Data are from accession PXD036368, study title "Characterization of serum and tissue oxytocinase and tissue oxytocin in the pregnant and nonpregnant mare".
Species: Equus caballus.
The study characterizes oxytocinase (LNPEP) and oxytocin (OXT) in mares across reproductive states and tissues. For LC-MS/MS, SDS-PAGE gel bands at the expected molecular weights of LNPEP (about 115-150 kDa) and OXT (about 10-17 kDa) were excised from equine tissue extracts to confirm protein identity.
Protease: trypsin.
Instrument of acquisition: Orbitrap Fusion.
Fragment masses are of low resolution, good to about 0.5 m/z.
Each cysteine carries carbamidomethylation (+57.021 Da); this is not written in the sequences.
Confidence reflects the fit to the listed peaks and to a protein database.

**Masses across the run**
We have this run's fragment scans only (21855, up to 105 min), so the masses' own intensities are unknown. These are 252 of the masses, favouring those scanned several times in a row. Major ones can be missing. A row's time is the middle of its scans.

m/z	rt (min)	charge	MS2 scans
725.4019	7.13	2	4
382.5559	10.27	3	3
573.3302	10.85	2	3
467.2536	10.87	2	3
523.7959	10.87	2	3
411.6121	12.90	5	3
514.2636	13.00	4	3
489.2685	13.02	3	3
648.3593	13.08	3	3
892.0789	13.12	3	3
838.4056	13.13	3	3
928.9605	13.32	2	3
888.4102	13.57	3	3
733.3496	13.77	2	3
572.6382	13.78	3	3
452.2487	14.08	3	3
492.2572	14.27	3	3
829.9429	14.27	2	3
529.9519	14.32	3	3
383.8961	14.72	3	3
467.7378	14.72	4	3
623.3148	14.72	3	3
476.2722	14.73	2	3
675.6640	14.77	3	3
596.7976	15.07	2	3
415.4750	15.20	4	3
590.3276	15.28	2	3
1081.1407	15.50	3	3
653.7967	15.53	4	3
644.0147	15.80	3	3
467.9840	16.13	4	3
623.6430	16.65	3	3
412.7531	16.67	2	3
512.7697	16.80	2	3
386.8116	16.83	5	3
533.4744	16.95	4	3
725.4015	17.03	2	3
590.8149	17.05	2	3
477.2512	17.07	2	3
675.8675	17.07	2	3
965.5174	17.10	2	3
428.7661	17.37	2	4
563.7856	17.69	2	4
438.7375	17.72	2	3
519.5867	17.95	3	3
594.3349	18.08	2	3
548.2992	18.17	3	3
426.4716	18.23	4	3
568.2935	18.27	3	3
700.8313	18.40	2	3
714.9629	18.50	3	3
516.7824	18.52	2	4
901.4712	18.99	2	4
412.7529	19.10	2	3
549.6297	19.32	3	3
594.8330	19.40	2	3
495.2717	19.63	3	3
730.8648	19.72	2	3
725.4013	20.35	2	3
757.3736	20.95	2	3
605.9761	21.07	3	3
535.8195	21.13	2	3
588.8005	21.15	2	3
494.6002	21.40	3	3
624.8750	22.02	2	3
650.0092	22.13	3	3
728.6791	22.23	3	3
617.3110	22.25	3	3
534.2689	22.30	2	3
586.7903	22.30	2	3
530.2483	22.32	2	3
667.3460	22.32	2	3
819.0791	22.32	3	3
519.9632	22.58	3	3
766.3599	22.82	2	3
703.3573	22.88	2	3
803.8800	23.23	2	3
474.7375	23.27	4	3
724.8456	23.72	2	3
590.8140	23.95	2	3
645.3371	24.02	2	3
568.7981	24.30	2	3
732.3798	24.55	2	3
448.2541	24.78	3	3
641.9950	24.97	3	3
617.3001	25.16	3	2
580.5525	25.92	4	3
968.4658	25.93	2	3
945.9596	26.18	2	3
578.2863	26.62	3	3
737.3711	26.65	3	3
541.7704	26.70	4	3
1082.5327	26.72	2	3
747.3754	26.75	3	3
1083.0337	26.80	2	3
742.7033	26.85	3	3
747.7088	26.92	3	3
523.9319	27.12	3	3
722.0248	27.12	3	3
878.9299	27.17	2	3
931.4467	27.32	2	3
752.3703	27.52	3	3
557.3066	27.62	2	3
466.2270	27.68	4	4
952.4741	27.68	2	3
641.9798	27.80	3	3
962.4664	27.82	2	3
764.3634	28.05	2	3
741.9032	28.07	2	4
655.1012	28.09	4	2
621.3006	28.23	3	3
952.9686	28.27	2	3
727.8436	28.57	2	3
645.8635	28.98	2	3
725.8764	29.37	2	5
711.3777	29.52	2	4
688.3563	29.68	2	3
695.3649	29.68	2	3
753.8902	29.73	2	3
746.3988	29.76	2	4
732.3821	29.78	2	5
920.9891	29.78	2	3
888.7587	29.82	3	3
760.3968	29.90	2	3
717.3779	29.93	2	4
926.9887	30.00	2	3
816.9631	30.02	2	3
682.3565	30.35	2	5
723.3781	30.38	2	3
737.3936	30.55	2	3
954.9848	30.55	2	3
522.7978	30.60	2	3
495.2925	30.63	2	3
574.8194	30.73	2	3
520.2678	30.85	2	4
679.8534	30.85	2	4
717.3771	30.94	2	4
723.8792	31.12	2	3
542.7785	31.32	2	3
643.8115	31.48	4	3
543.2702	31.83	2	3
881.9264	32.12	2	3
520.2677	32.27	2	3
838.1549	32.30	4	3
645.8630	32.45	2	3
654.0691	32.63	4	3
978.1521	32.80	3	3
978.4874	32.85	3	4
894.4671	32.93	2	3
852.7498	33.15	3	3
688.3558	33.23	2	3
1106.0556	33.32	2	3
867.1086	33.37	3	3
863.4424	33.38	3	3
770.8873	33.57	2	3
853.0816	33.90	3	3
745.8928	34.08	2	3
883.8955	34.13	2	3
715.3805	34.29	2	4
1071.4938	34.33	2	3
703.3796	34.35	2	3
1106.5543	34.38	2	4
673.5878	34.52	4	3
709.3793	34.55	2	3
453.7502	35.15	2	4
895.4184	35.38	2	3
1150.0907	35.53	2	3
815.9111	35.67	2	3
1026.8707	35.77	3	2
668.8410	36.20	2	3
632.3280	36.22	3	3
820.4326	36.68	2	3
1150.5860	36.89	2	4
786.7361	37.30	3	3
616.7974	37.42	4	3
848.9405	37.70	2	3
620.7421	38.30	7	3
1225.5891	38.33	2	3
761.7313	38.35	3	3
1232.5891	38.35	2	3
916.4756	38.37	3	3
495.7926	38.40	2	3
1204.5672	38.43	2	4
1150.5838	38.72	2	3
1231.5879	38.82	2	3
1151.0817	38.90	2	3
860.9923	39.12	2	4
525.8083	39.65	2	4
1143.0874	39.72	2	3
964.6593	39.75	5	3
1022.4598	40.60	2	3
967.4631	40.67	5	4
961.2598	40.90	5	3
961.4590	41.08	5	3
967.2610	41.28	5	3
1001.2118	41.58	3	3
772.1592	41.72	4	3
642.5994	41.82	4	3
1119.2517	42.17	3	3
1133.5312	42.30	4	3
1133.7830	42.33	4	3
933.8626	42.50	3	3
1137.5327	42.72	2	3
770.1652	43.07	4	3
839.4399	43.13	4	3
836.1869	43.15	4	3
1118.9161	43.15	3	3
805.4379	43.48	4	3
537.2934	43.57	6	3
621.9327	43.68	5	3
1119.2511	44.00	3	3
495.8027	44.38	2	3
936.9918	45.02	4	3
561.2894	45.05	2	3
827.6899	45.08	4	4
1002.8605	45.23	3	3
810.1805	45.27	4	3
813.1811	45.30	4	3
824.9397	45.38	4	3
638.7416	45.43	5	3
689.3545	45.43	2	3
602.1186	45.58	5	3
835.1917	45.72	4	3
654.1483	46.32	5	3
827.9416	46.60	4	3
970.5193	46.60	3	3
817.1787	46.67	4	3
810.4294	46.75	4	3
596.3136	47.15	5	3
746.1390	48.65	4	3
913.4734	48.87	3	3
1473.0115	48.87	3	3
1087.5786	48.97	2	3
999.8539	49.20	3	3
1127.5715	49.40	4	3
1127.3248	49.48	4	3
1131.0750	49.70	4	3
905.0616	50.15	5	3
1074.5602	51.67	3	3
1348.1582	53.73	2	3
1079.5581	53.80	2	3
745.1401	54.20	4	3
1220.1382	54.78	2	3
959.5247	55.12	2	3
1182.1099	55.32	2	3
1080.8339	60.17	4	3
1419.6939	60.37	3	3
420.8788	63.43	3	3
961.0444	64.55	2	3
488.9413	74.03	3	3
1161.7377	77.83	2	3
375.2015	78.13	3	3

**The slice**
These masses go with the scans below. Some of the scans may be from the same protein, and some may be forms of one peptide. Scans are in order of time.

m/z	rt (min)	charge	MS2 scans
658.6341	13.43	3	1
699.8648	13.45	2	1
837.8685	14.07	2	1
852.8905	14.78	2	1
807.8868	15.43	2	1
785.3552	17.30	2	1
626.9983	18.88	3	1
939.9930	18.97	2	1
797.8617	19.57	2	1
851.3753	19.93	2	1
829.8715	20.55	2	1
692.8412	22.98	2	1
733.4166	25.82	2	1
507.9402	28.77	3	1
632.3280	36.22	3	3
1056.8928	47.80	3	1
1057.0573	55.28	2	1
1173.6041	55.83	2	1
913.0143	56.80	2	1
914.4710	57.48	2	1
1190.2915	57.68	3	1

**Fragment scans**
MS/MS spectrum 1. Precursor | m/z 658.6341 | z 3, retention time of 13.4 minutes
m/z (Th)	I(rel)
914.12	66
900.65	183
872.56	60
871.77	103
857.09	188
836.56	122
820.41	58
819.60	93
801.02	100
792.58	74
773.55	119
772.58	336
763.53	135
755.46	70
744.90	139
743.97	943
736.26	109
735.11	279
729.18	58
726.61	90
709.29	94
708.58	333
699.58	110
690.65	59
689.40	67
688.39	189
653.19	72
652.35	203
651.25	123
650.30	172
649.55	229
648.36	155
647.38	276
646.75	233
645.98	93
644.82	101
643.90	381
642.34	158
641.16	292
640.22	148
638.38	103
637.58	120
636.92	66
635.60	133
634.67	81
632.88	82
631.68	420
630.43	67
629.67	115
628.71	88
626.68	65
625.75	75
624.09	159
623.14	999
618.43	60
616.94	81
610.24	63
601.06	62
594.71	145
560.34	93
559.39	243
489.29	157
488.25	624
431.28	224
Possible peptides:
* SSSPYFKDSESAEAGGAQR, 0.99
Source protein: Sorting nexin 9 (SNX9, A0A9L0SRS6)
Annotated peaks:
431.28: y(4)
488.25: y(5)
559.39: y(6)
688.39: y(7)
857.09: y(16)++
643.90: b(12)++
708.58: b(13)++
743.97: b(14)++
772.58: b(15)++
801.02: b(16)++
836.56: b(17)++
900.65: y(17)++ or b(18)++
489.29: y(5) iso1
560.34: y(6) iso1
689.40: y(7) iso1

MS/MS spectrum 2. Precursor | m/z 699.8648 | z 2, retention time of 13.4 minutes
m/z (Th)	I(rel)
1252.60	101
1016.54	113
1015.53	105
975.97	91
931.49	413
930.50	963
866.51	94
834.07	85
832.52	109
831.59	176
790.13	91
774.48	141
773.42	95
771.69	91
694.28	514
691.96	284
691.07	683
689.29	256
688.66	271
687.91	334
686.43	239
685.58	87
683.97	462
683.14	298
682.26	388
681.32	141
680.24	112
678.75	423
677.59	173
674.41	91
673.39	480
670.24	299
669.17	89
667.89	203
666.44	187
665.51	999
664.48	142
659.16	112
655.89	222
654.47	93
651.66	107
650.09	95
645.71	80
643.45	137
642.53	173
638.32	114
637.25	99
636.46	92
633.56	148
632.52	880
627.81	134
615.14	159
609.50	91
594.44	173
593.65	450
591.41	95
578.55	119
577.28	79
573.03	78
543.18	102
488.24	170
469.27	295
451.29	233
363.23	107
Possible peptides:
* VLGLNQHCETVK with an M+1 precursor, 0.60
* another sequence or form, 0.40
Source protein: Integrin subunit alpha X (ITGAX, A0A9L0RAV4), if the peptide is right
Annotated peaks:
636.46: y(5)
773.42: y(6)
451.29: y(7)++
1015.53: y(8)
593.65: y(10)++
650.09: y(11)++
469.27: a(5)

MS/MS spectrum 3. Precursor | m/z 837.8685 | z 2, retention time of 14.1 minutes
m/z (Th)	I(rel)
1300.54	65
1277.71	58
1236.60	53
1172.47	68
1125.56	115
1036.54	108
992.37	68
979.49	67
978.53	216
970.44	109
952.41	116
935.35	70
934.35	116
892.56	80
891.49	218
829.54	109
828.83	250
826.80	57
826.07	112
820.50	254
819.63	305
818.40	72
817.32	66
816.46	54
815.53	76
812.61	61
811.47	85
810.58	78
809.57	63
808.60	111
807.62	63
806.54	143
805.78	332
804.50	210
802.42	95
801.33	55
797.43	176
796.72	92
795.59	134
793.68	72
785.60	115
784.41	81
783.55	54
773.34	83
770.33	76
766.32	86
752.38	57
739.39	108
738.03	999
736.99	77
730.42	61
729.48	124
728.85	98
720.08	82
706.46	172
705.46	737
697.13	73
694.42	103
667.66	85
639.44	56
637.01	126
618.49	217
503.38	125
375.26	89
Possible peptides:
* SISDM(ox)M(ox)SSVSDQTVR, 0.99
Source protein: Dedicator of cytokinesis 1 (DOCK1, A0A9L0SV78)
Annotated peaks:
375.26: y(3)
503.38: y(4)
618.49: y(5)
705.46: y(6)
804.50: y(7)
891.49: y(8)
978.53: y(9)
1125.56: y(10)
637.01: y(11)++
694.42: y(12)++
738.03: y(13)++
784.41: b(7)
970.44: b(9)
1172.47: b(11)
1300.54: b(12)
785.60: y(14)-H2O++
766.32: b(7)-H2O
952.41: b(9)-H2O
828.83: precursor-H2O++
706.46: y(6) iso1
892.56: y(8) iso1
979.49: y(9) iso1

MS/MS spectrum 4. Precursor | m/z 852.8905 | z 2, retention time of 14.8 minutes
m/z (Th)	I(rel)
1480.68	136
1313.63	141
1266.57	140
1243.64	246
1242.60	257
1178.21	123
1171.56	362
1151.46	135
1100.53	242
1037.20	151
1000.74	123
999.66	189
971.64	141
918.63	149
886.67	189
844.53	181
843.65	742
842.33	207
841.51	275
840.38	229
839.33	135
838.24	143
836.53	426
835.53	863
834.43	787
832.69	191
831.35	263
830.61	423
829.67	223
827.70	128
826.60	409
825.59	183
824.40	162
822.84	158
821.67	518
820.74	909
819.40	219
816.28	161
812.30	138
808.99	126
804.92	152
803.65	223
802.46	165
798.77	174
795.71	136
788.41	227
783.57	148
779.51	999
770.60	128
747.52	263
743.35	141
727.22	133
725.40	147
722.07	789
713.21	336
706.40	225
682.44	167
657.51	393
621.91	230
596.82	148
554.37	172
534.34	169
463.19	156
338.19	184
Possible peptides:
* SHLTDKGM(ox)LTAAAEDE, 0.99
Source protein: Phosphatidate cytidylyltransferase (CDS2, A0A9L0SZQ6)
Annotated peaks:
463.19: y(4)
534.34: y(5)
706.40: y(7)
819.40: y(8)
1151.46: y(11)
1266.57: y(12)
1480.68: y(14)
338.19: b(3)
554.37: b(5)
682.44: b(6)
999.66: b(9)
1100.53: b(10)
1171.56: b(11)
1242.60: b(12)
1313.63: b(13)
657.51: b(13)++
722.07: b(14)++
779.51: b(15)++
843.65: precursor-H2O++
1000.74: b(9) iso1
1243.64: b(12) iso1

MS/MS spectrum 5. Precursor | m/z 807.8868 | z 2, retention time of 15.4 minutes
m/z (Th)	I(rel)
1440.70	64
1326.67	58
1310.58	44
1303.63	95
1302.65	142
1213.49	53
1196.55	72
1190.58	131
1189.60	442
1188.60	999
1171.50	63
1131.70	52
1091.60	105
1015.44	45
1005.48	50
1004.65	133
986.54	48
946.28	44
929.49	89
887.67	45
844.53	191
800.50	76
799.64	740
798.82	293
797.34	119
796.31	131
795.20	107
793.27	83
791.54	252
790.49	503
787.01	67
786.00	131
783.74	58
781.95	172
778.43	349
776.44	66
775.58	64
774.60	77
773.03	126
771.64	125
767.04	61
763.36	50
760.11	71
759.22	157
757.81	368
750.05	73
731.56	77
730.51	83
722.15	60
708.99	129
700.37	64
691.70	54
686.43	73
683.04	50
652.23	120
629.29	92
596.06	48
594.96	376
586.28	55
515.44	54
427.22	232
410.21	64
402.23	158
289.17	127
Possible peptides:
* TPNNPSCNTNLINR, 0.99
Source protein: Calcium voltage-gated channel auxiliary subunit alpha2delta 1 (CACNA2D1, A0A3Q2H0H3)
Annotated peaks:
289.17: y(2)
402.23: y(3)
515.44: y(4)
629.29: y(5)
730.51: y(6)
844.53: y(7)
1004.65: y(8)
1091.60: y(9)
1188.60: y(10)
594.96: y(10)++
1302.65: y(11)
708.99: y(12)++
757.81: y(13)++
427.22: b(4)
1213.49: b(11)
1326.67: b(12)
1440.70: b(13)
1171.50: y(10)-NH3
410.21: b(4)-NH3
1196.55: b(11)-NH3
798.82: precursor-H2O++
1005.48: y(8) iso1
1189.60: y(10) iso1
1303.63: y(11) iso1

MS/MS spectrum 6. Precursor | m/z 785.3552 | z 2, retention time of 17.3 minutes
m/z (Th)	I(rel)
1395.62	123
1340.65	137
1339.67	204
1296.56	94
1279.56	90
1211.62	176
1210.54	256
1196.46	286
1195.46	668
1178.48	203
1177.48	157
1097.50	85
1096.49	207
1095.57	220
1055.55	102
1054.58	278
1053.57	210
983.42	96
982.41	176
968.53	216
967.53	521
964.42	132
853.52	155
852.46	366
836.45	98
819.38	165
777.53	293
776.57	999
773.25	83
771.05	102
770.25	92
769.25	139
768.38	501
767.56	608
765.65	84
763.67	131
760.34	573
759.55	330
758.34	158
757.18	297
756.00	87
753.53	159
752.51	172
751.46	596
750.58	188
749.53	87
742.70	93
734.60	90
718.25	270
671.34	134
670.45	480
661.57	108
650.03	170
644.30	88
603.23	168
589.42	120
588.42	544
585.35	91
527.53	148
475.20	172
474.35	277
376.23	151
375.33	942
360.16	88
Possible peptides:
* TEEDQDTYNVTVR, 0.99
Source protein: Superkiller complex protein 3 (SKIC3, A0A9L0TKF0)
Annotated peaks:
375.33: y(3)
474.35: y(4)
588.42: y(5)
751.46: y(6)
852.46: y(7)
967.53: y(8)
1095.57: y(9)
1210.54: y(10)
1339.67: y(11)
670.45: y(11)++
360.16: b(3)
475.20: b(4)
603.23: b(5)
718.25: b(6)
819.38: b(7)
982.41: b(8)
1195.46: b(10)
1296.56: b(11)
1395.62: b(12)
585.35: b(5)-H2O
964.42: b(8)-H2O
1177.48: b(10)-H2O
1178.48: b(10)-NH3
1279.56: b(11)-NH3
776.57: precursor-H2O++
376.23: y(3) iso1
589.42: y(5) iso1
752.51: y(6) iso1
853.52: y(7) iso1
968.53: y(8) iso1
983.42: b(8) iso1
1196.46: b(10) iso1
1211.62: y(10) iso1
1340.65: y(11) iso1

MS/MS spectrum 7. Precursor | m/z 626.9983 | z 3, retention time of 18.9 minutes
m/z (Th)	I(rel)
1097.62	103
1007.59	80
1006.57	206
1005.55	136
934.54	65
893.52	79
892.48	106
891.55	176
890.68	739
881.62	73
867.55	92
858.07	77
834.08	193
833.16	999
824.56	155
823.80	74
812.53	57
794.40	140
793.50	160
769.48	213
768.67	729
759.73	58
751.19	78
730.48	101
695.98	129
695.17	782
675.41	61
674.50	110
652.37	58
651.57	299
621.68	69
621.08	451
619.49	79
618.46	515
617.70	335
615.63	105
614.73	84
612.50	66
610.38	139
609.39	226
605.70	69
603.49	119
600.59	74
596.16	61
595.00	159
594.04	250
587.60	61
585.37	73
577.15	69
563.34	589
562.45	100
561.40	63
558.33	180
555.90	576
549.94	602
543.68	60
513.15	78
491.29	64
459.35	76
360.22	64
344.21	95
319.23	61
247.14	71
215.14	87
Possible peptides:
* VDEFSGANKEKLEATIK, 0.99
Source protein: Thioredoxin (TXN, O97508)
Annotated peaks:
561.40: y(5)
674.50: y(6)
587.60: y(10)++
651.57: y(12)++
695.17: y(13)++
768.67: y(14)++
833.16: y(15)++
555.90: y(15)+++
890.68: y(16)++
215.14: b(2)
491.29: b(4)
603.49: b(11)++
858.07: b(16)-H2O++
344.21: b(3) or y(3)-NH3
594.04: y(16)+++ or b(11)-H2O++
621.08: precursor-H2O+++
675.41: y(6) iso1

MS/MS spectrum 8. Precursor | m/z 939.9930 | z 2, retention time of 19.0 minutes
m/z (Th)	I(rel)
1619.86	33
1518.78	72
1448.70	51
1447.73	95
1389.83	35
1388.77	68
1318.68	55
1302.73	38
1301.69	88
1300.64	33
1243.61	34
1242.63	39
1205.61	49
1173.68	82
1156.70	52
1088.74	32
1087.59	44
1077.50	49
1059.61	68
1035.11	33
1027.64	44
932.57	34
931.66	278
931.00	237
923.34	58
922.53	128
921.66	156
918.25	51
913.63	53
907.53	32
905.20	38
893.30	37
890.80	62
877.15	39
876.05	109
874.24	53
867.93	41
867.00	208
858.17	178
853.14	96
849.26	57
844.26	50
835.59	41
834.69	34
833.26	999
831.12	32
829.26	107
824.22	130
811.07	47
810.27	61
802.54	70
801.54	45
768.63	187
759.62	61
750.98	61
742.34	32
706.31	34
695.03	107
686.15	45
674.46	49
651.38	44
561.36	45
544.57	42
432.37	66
The same neutral mass as scan 7, at another charge and at about the same time. The peaks in common include scan 7's y(5), y(6), y(13)++, y(14)++ and y(15)++.
Possible peptides:
* VDEFSGANKEKLEATIK, 0.99
Source protein: Thioredoxin (TXN, O97508)
Annotated peaks:
432.37: y(4)
561.36: y(5)
674.46: y(6)
802.54: y(7)
1173.68: y(10)
1388.77: y(13)
695.03: y(13)++
768.63: y(14)++
833.26: y(15)++
706.31: b(7)
1077.50: b(10)
1205.61: b(11)
1318.68: b(12)
1447.73: b(13)
1518.78: b(14)
1619.86: b(15)
867.00: b(16)++
913.63: y(8)-H2O
1156.70: y(10)-NH3
824.22: y(15)-H2O++
1300.64: b(12)-H2O
858.17: b(16)-H2O++
1301.69: y(12) or b(12)-NH3
931.00: precursor-H2O++
1389.83: y(13) iso1
1448.70: b(13) iso1

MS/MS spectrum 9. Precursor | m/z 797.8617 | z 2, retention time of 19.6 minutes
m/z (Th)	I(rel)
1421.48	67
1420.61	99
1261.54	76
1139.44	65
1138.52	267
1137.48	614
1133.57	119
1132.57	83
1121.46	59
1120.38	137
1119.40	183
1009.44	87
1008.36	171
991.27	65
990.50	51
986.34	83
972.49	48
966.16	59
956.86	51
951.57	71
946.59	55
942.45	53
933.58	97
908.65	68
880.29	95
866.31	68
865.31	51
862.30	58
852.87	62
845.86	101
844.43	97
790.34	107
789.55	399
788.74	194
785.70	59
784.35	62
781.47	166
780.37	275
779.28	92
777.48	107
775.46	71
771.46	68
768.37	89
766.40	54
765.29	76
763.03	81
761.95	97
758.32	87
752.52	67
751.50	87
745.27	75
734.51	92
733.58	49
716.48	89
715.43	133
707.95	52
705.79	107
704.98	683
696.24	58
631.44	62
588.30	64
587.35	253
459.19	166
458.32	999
Possible peptides:
* SVFECQEQEPSVR, 0.99
Source protein: Integrin subunit alpha X (ITGAX, A0A9L0RAV4)
Annotated peaks:
458.32: y(4)
587.35: y(5)
715.43: y(6)
844.43: y(7)
972.49: y(8)
1132.57: y(9)
1261.54: y(10)
631.44: y(10)++
704.98: y(11)++
880.29: b(7)
1008.36: b(8)
1137.48: b(9)
1420.61: b(12)
862.30: b(7)-H2O
990.50: b(8)-H2O
1119.40: b(9)-H2O
788.74: precursor-H2O++
459.19: y(4) iso1
588.30: y(5) iso1
1009.44: b(8) iso1
1120.38: b(9)-H2O iso1
1138.52: b(9) iso1
1421.48: b(12) iso1

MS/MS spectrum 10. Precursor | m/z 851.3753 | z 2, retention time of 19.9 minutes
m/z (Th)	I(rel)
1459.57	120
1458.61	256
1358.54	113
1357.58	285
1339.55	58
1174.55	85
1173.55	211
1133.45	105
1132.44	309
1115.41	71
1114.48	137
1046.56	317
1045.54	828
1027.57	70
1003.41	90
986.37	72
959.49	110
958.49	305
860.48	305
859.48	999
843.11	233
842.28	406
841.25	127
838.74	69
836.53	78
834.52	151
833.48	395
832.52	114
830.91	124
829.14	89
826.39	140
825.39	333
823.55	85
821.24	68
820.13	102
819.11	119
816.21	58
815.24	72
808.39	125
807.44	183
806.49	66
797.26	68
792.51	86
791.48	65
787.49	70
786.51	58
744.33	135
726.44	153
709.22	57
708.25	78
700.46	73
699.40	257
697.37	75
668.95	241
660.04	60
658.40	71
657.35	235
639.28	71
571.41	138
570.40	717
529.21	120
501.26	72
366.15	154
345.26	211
Possible peptides:
* SYDYQSVCEPGATPK, 0.99
Source protein: Calcium voltage-gated channel auxiliary subunit alpha2delta 1 (CACNA2D1, A0A3Q2H0H3)
Annotated peaks:
345.26: y(3)
570.40: y(6)
699.40: y(7)
859.48: y(8)
958.49: y(9)
1045.54: y(10)
1173.55: y(11)
668.95: y(12)++
366.15: b(3)
529.21: b(4)
657.35: b(5)
744.33: b(6)
1003.41: b(8)
1132.44: b(9)
1357.58: b(12)
1458.61: b(13)
1027.57: y(10)-H2O
639.28: b(5)-H2O
825.39: b(7)-H2O
986.37: b(8)-NH3
1114.48: b(9)-H2O
1339.55: b(12)-H2O
501.26: a(4)
726.44: y(13)++ or b(6)-H2O
842.28: precursor-H2O++
571.41: y(6) iso1
658.40: b(5) iso1
700.46: y(7) iso1
860.48: y(8) iso1
959.49: y(9) iso1
1046.56: y(10) iso1
1133.45: b(9) iso1
1174.55: y(11) iso1
1358.54: b(12) iso1
1459.57: b(13) iso1

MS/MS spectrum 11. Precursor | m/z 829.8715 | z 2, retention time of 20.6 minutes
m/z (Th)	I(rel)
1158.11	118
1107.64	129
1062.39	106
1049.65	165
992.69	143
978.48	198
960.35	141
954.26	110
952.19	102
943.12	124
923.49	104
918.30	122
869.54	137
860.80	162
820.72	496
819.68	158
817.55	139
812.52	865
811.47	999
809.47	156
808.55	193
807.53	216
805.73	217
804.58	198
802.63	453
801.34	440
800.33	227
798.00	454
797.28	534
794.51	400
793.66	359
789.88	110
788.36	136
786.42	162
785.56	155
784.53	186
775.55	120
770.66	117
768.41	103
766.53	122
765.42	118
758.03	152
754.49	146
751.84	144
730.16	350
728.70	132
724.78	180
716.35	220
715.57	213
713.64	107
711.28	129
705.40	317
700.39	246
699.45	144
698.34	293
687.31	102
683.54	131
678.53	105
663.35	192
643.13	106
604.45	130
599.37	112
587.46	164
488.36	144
Compared with scan 3, this peptide measures about 15.99 Da lighter. Shared peaks include that scan's y(6), y(7) and y(9). Shifted by that mass, divided by the ion's charge: that scan's b(7) to 768.41, y(13)++ to 730.16.
Possible peptides:
* SISDMM(ox)SSVSDQTVR, 0.75
* SISDM(ox)MSSVSDQTVR, 0.15
Too few site-determining ions to place the modification firmly.
Source protein: Dedicator of cytokinesis 1 (DOCK1, A0A9L0SV78)
Annotated peaks (best match):
705.40: y(6)
804.58: y(7)
978.48: y(9)
730.16: y(13)++
768.41: b(7)
663.35: b(6)-H2O
786.42: y(14)++ or y(7)-H2O
820.72: precursor-H2O++

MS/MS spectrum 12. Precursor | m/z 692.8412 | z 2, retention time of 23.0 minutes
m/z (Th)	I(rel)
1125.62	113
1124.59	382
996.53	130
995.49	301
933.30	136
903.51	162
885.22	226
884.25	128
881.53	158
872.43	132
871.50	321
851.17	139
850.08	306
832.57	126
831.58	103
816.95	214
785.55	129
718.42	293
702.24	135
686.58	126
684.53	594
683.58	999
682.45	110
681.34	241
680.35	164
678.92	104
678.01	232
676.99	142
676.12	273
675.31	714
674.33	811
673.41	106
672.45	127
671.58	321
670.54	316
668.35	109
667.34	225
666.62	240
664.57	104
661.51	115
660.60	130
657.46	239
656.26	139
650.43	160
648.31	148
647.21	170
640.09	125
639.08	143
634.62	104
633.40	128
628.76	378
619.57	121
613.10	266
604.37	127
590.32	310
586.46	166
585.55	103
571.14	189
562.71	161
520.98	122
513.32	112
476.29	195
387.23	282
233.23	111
Possible peptides:
* FLENYNQSLEK, 0.99
Source protein: Superkiller complex protein 3 (SKIC3, A0A9L0TKF0)
Annotated peaks:
476.29: y(4)
604.37: y(5)
718.42: y(6)
881.53: y(7)
995.49: y(8)
1124.59: y(9)
619.57: y(10)++
667.34: b(5)
233.23: a(2)
683.58: precursor-H2O++
668.35: b(5) iso1
1125.62: y(9) iso1

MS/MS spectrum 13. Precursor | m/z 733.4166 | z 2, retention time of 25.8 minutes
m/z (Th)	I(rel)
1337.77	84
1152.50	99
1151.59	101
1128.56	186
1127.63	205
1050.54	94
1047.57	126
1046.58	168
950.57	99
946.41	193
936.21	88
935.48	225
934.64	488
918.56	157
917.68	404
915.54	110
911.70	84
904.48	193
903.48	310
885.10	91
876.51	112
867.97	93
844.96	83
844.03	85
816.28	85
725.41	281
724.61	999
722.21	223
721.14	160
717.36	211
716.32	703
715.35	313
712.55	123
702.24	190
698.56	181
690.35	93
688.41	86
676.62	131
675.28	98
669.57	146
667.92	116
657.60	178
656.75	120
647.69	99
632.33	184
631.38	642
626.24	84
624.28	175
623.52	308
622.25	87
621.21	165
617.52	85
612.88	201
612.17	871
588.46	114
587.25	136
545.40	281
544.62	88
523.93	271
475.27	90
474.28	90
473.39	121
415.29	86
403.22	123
Possible peptides:
* KPLPDAVLEEVQK, 0.99
Source protein: Superkiller complex protein 3 (SKIC3, A0A9L0TKF0)
Annotated peaks:
915.54: y(8)
1127.63: y(10)
1337.77: y(12)
669.57: y(12)++
724.61: precursor-H2O++

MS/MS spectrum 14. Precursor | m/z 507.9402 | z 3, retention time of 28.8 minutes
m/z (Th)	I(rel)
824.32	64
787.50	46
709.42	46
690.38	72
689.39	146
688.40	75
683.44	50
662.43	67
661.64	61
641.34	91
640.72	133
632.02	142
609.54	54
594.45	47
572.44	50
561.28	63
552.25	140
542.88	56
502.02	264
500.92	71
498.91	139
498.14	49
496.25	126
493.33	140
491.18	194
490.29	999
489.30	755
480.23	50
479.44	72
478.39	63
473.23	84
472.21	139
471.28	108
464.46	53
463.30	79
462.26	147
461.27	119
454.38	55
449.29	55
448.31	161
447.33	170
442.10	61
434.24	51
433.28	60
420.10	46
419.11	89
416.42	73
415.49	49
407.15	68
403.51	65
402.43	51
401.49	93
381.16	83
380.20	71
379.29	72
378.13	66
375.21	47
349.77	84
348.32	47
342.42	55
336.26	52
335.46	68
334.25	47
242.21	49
Possible peptides:
* IKPVFIDDTNFGR, 0.90
Source protein: Calcium voltage-gated channel auxiliary subunit alpha2delta 1 (CACNA2D1, A0A3Q2H0H3)
Annotated peaks:
379.29: y(3)
493.33: y(4)
709.42: y(6)
824.32: y(7)
542.88: y(9)++
640.72: y(11)++
242.21: b(2)
349.77: b(6)++
632.02: y(11)-H2O++
502.02: precursor-H2O+++

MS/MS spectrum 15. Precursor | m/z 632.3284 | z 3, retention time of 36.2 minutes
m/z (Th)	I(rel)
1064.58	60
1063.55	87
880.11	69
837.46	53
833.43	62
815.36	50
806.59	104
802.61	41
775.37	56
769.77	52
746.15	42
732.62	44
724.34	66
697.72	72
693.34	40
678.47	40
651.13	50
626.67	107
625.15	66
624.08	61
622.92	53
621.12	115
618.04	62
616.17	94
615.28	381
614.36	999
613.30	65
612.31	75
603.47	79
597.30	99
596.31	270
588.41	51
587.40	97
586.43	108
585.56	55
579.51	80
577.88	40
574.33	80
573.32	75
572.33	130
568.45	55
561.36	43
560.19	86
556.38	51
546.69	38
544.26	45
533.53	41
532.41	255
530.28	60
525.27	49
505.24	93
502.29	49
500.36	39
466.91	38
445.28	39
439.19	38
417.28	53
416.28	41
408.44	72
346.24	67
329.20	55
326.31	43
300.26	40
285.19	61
Possible peptides: no peptide assigned

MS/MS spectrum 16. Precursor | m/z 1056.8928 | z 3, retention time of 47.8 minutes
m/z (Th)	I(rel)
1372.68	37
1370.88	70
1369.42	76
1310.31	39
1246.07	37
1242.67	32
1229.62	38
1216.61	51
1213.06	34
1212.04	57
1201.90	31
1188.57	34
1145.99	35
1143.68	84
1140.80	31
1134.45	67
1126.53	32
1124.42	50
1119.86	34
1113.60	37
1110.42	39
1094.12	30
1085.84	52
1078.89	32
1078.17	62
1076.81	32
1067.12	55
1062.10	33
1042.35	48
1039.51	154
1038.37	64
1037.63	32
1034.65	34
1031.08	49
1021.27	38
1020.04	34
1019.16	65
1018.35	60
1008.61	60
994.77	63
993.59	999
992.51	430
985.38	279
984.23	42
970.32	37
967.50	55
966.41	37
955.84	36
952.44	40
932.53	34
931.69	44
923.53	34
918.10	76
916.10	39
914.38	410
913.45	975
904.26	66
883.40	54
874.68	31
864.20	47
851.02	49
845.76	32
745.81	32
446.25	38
Possible peptides: unassigned

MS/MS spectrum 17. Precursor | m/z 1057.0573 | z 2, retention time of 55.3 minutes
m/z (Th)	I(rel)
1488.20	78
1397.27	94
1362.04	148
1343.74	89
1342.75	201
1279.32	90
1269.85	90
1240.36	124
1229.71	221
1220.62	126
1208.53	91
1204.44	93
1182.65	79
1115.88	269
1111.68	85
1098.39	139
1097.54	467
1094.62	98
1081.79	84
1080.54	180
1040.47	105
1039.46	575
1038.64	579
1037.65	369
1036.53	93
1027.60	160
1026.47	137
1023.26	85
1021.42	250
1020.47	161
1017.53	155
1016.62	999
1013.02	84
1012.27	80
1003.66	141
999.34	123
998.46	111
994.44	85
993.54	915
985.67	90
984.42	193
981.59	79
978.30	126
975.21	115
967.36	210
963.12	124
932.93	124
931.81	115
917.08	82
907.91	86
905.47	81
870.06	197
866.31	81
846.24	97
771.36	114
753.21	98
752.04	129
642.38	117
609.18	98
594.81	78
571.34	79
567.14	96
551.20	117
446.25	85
Possible peptides:
* M(ox)FTDFILNVPM(ox)GLLTIQK, 0.60
* another sequence or form, 0.40
Source protein: Dedicator of cytokinesis 1 (DOCK1, A0A9L0SV78), if the peptide is right
Annotated peaks:
1016.62: y(9)
1229.71: y(11)
1342.75: y(12)
771.36: b(6)
998.46: b(8)
1097.54: b(9)
981.59: b(8)-NH3
1080.54: b(9)-NH3
1017.53: y(9) iso1
1098.39: b(9) iso1
1343.74: y(12) iso1

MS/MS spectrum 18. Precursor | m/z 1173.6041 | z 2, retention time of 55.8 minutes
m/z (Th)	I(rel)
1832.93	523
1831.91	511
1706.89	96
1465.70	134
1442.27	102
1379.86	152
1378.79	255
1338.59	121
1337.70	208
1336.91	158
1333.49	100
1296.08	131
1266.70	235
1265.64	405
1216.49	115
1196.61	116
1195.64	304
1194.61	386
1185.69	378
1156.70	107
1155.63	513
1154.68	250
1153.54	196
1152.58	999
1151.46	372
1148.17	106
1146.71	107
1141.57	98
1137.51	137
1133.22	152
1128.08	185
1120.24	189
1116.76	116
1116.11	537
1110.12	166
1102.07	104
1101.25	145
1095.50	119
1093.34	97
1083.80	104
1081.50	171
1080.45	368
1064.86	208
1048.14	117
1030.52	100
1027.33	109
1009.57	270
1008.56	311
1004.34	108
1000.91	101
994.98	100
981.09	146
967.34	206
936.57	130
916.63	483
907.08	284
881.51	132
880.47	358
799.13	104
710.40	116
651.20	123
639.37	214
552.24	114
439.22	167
Possible peptides:
* AAELEPDQLLAWQGLASLYEK with an M+1 precursor, 0.99
Source protein: Superkiller complex protein 3 (SKIC3, A0A9L0TKF0)
Annotated peaks:
439.22: y(3)
552.24: y(4)
639.37: y(5)
710.40: y(6)
880.47: y(8)
1008.56: y(9)
1194.61: y(10)
1265.64: y(11)
1378.79: y(12)
1831.91: y(16)
916.63: y(16)++
981.09: y(17)++
1137.51: y(20)++
967.34: b(9)
1080.45: b(10)
1151.46: b(11)
1337.70: b(12)
1465.70: b(13)
1706.89: b(16)
881.51: y(8) iso1
1081.50: b(10) iso1
1195.64: y(10) iso1
1266.70: y(11) iso1
1338.59: b(12) iso1
1379.86: y(12) iso1
1832.93: y(16) iso1

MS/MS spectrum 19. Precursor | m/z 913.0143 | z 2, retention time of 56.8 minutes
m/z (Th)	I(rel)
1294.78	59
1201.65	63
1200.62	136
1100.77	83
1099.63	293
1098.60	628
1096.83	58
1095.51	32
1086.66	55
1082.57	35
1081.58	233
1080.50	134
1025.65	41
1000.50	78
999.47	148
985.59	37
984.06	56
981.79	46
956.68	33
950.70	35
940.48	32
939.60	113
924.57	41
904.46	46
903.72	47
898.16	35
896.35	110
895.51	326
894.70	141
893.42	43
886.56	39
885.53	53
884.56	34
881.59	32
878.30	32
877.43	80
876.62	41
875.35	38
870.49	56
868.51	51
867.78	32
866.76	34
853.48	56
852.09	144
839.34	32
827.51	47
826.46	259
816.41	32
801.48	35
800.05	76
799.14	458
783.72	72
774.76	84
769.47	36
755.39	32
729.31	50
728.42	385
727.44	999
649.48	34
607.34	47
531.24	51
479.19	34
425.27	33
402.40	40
Possible peptides:
* DLPVSINFLVPVELNR, 0.99
Source protein: Integrin subunit alpha X (ITGAX, A0A9L0RAV4)
Annotated peaks:
531.24: y(4)
727.44: y(6)
826.46: y(7)
939.60: y(8)
1086.66: y(9)
1200.62: y(10)
799.14: y(14)++
425.27: b(4)
999.47: b(9)
1098.60: b(10)
1294.78: b(12)
607.34: b(6)-H2O
868.51: b(8)-H2O
1080.50: b(10)-H2O
1081.58: b(10)-NH3
728.42: y(6) iso1
827.51: y(7) iso1
940.48: y(8) iso1
1000.50: b(9) iso1
1082.57: b(10)-NH3 iso1
1099.63: b(10) iso1
1201.65: y(10) iso1

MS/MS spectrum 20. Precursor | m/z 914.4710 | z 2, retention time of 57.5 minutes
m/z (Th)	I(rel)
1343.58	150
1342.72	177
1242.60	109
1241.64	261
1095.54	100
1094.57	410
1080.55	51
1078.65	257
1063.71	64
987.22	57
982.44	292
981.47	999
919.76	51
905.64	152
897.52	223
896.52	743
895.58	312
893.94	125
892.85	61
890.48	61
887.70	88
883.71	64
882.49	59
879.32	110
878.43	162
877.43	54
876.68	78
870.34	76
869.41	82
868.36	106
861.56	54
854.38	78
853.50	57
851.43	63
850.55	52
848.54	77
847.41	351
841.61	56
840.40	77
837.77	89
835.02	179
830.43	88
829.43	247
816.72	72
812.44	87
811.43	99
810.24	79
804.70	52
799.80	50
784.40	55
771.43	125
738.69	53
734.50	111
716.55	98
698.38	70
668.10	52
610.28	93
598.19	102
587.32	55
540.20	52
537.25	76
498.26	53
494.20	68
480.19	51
Possible peptides:
* GDVTLTFLPLSFWGM(ox)K, 0.90
Source protein: CD109 antigen (CD109, A0A3Q2H3X2)
Annotated peaks:
537.25: y(4)
771.43: y(6)
981.47: y(8)
1094.57: y(9)
1241.64: y(10)
1342.72: y(11)
587.32: b(6)
734.50: b(7)
847.41: b(8)
829.43: b(8)-H2O
905.64: precursor-H2O++
830.43: b(8)-H2O iso1
848.54: b(8) iso1
982.44: y(8) iso1
1095.54: y(9) iso1
1242.60: y(10) iso1
1343.58: y(11) iso1

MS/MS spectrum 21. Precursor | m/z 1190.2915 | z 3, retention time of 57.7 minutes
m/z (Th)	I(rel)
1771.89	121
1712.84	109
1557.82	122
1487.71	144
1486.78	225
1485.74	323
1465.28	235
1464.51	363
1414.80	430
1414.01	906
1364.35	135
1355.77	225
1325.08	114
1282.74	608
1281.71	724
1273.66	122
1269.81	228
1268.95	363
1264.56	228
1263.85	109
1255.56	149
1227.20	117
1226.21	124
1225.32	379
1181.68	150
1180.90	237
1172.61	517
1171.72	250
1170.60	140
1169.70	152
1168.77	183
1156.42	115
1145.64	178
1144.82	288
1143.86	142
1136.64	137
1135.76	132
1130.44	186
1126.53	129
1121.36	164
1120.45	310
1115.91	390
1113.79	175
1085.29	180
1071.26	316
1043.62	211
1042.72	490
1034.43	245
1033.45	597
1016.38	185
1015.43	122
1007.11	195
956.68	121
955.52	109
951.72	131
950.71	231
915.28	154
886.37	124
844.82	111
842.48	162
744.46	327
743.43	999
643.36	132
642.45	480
Possible peptides:
* ASFANEDGQISPGSLLLAGAIAGM(ox)PAASLVTPADVIK, 0.90
Source protein: Electrogenic aspartate/glutamate antiporter SLC25A13, mitochondrial (SLC25A13, A0A3Q2KTP4)
Annotated peaks:
642.45: y(6)
743.43: y(7)
842.48: y(8)
955.52: y(9)
1113.79: y(11)
1281.71: y(13)
1485.74: y(15)
1225.32: y(26)++
1268.95: y(27)++
1033.45: b(10)
1120.45: b(11)
1771.89: b(18)
886.37: b(18)++
915.28: b(19)++
950.71: b(20)++
1007.11: b(21)++
1071.26: b(23)++
1144.82: b(24)++
1364.35: b(29)++
1414.01: b(30)++
1464.51: b(31)++
1015.43: b(10)-H2O
1016.38: b(10)-NH3
1135.76: b(24)-H2O++
1042.72: b(22)++ or y(10)
643.36: y(6) iso1
744.46: y(7) iso1
1034.43: b(10) iso1
1121.36: b(11) iso1
1282.74: y(13) iso1
1486.78: y(15) iso1

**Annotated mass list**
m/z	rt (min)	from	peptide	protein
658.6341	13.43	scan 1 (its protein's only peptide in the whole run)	SSSPYFKDSESAEAGGAQR	SNX9 (rests on one peptide)
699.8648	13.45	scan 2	VLGLNQHCETVK with an M+1 precursor (uncertain)	ITGAX, if the peptide is right
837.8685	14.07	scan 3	SISDM(ox)M(ox)SSVSDQTVR	DOCK1
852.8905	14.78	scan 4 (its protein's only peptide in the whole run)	SHLTDKGM(ox)LTAAAEDE	CDS2 (rests on one peptide)
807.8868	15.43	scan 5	TPNNPSCNTNLINR	CACNA2D1
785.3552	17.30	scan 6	TEEDQDTYNVTVR	SKIC3
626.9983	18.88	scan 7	VDEFSGANKEKLEATIK	TXN
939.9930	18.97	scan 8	VDEFSGANKEKLEATIK	TXN
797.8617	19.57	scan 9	SVFECQEQEPSVR	ITGAX
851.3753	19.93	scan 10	SYDYQSVCEPGATPK	CACNA2D1
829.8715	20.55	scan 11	SISDMM(ox)SSVSDQTVR (site uncertain)	DOCK1
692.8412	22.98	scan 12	FLENYNQSLEK	SKIC3
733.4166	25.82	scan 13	KPLPDAVLEEVQK	SKIC3
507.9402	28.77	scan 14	IKPVFIDDTNFGR	CACNA2D1
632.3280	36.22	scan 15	unlabelled	-
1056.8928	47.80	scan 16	unlabelled	-
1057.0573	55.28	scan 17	M(ox)FTDFILNVPM(ox)GLLTIQK (uncertain)	DOCK1, if the peptide is right
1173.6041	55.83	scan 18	AAELEPDQLLAWQGLASLYEK with an M+1 precursor	SKIC3
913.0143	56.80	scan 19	DLPVSINFLVPVELNR	ITGAX
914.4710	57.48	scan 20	GDVTLTFLPLSFWGM(ox)K	CD109
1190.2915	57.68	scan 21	ASFANEDGQISPGSLLLAGAIAGM(ox)PAASLVTPADVIK	SLC25A13

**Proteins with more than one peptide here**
- Scans 5, 10 and 14: 3 peptides of Calcium voltage-gated channel auxiliary subunit alpha2delta 1 (CACNA2D1, A0A3Q2H0H3). These scans cover residues 145-157, 691-704 and 897-911 of its 1103 residues.
- Scans 6, 12, 13 and 18: 4 peptides of Superkiller complex protein 3 (SKIC3, A0A9L0TKF0). These scans cover residues 66-86, 1012-1024, 1369-1379 and 1432-1444 of its 1617 residues.
- Scans 9 and 19: 2 peptides of Integrin subunit alpha X (ITGAX, A0A9L0RAV4). These scans cover residues 703-715 and 1030-1045 of its 1227 residues. Scan 2 may belong here too.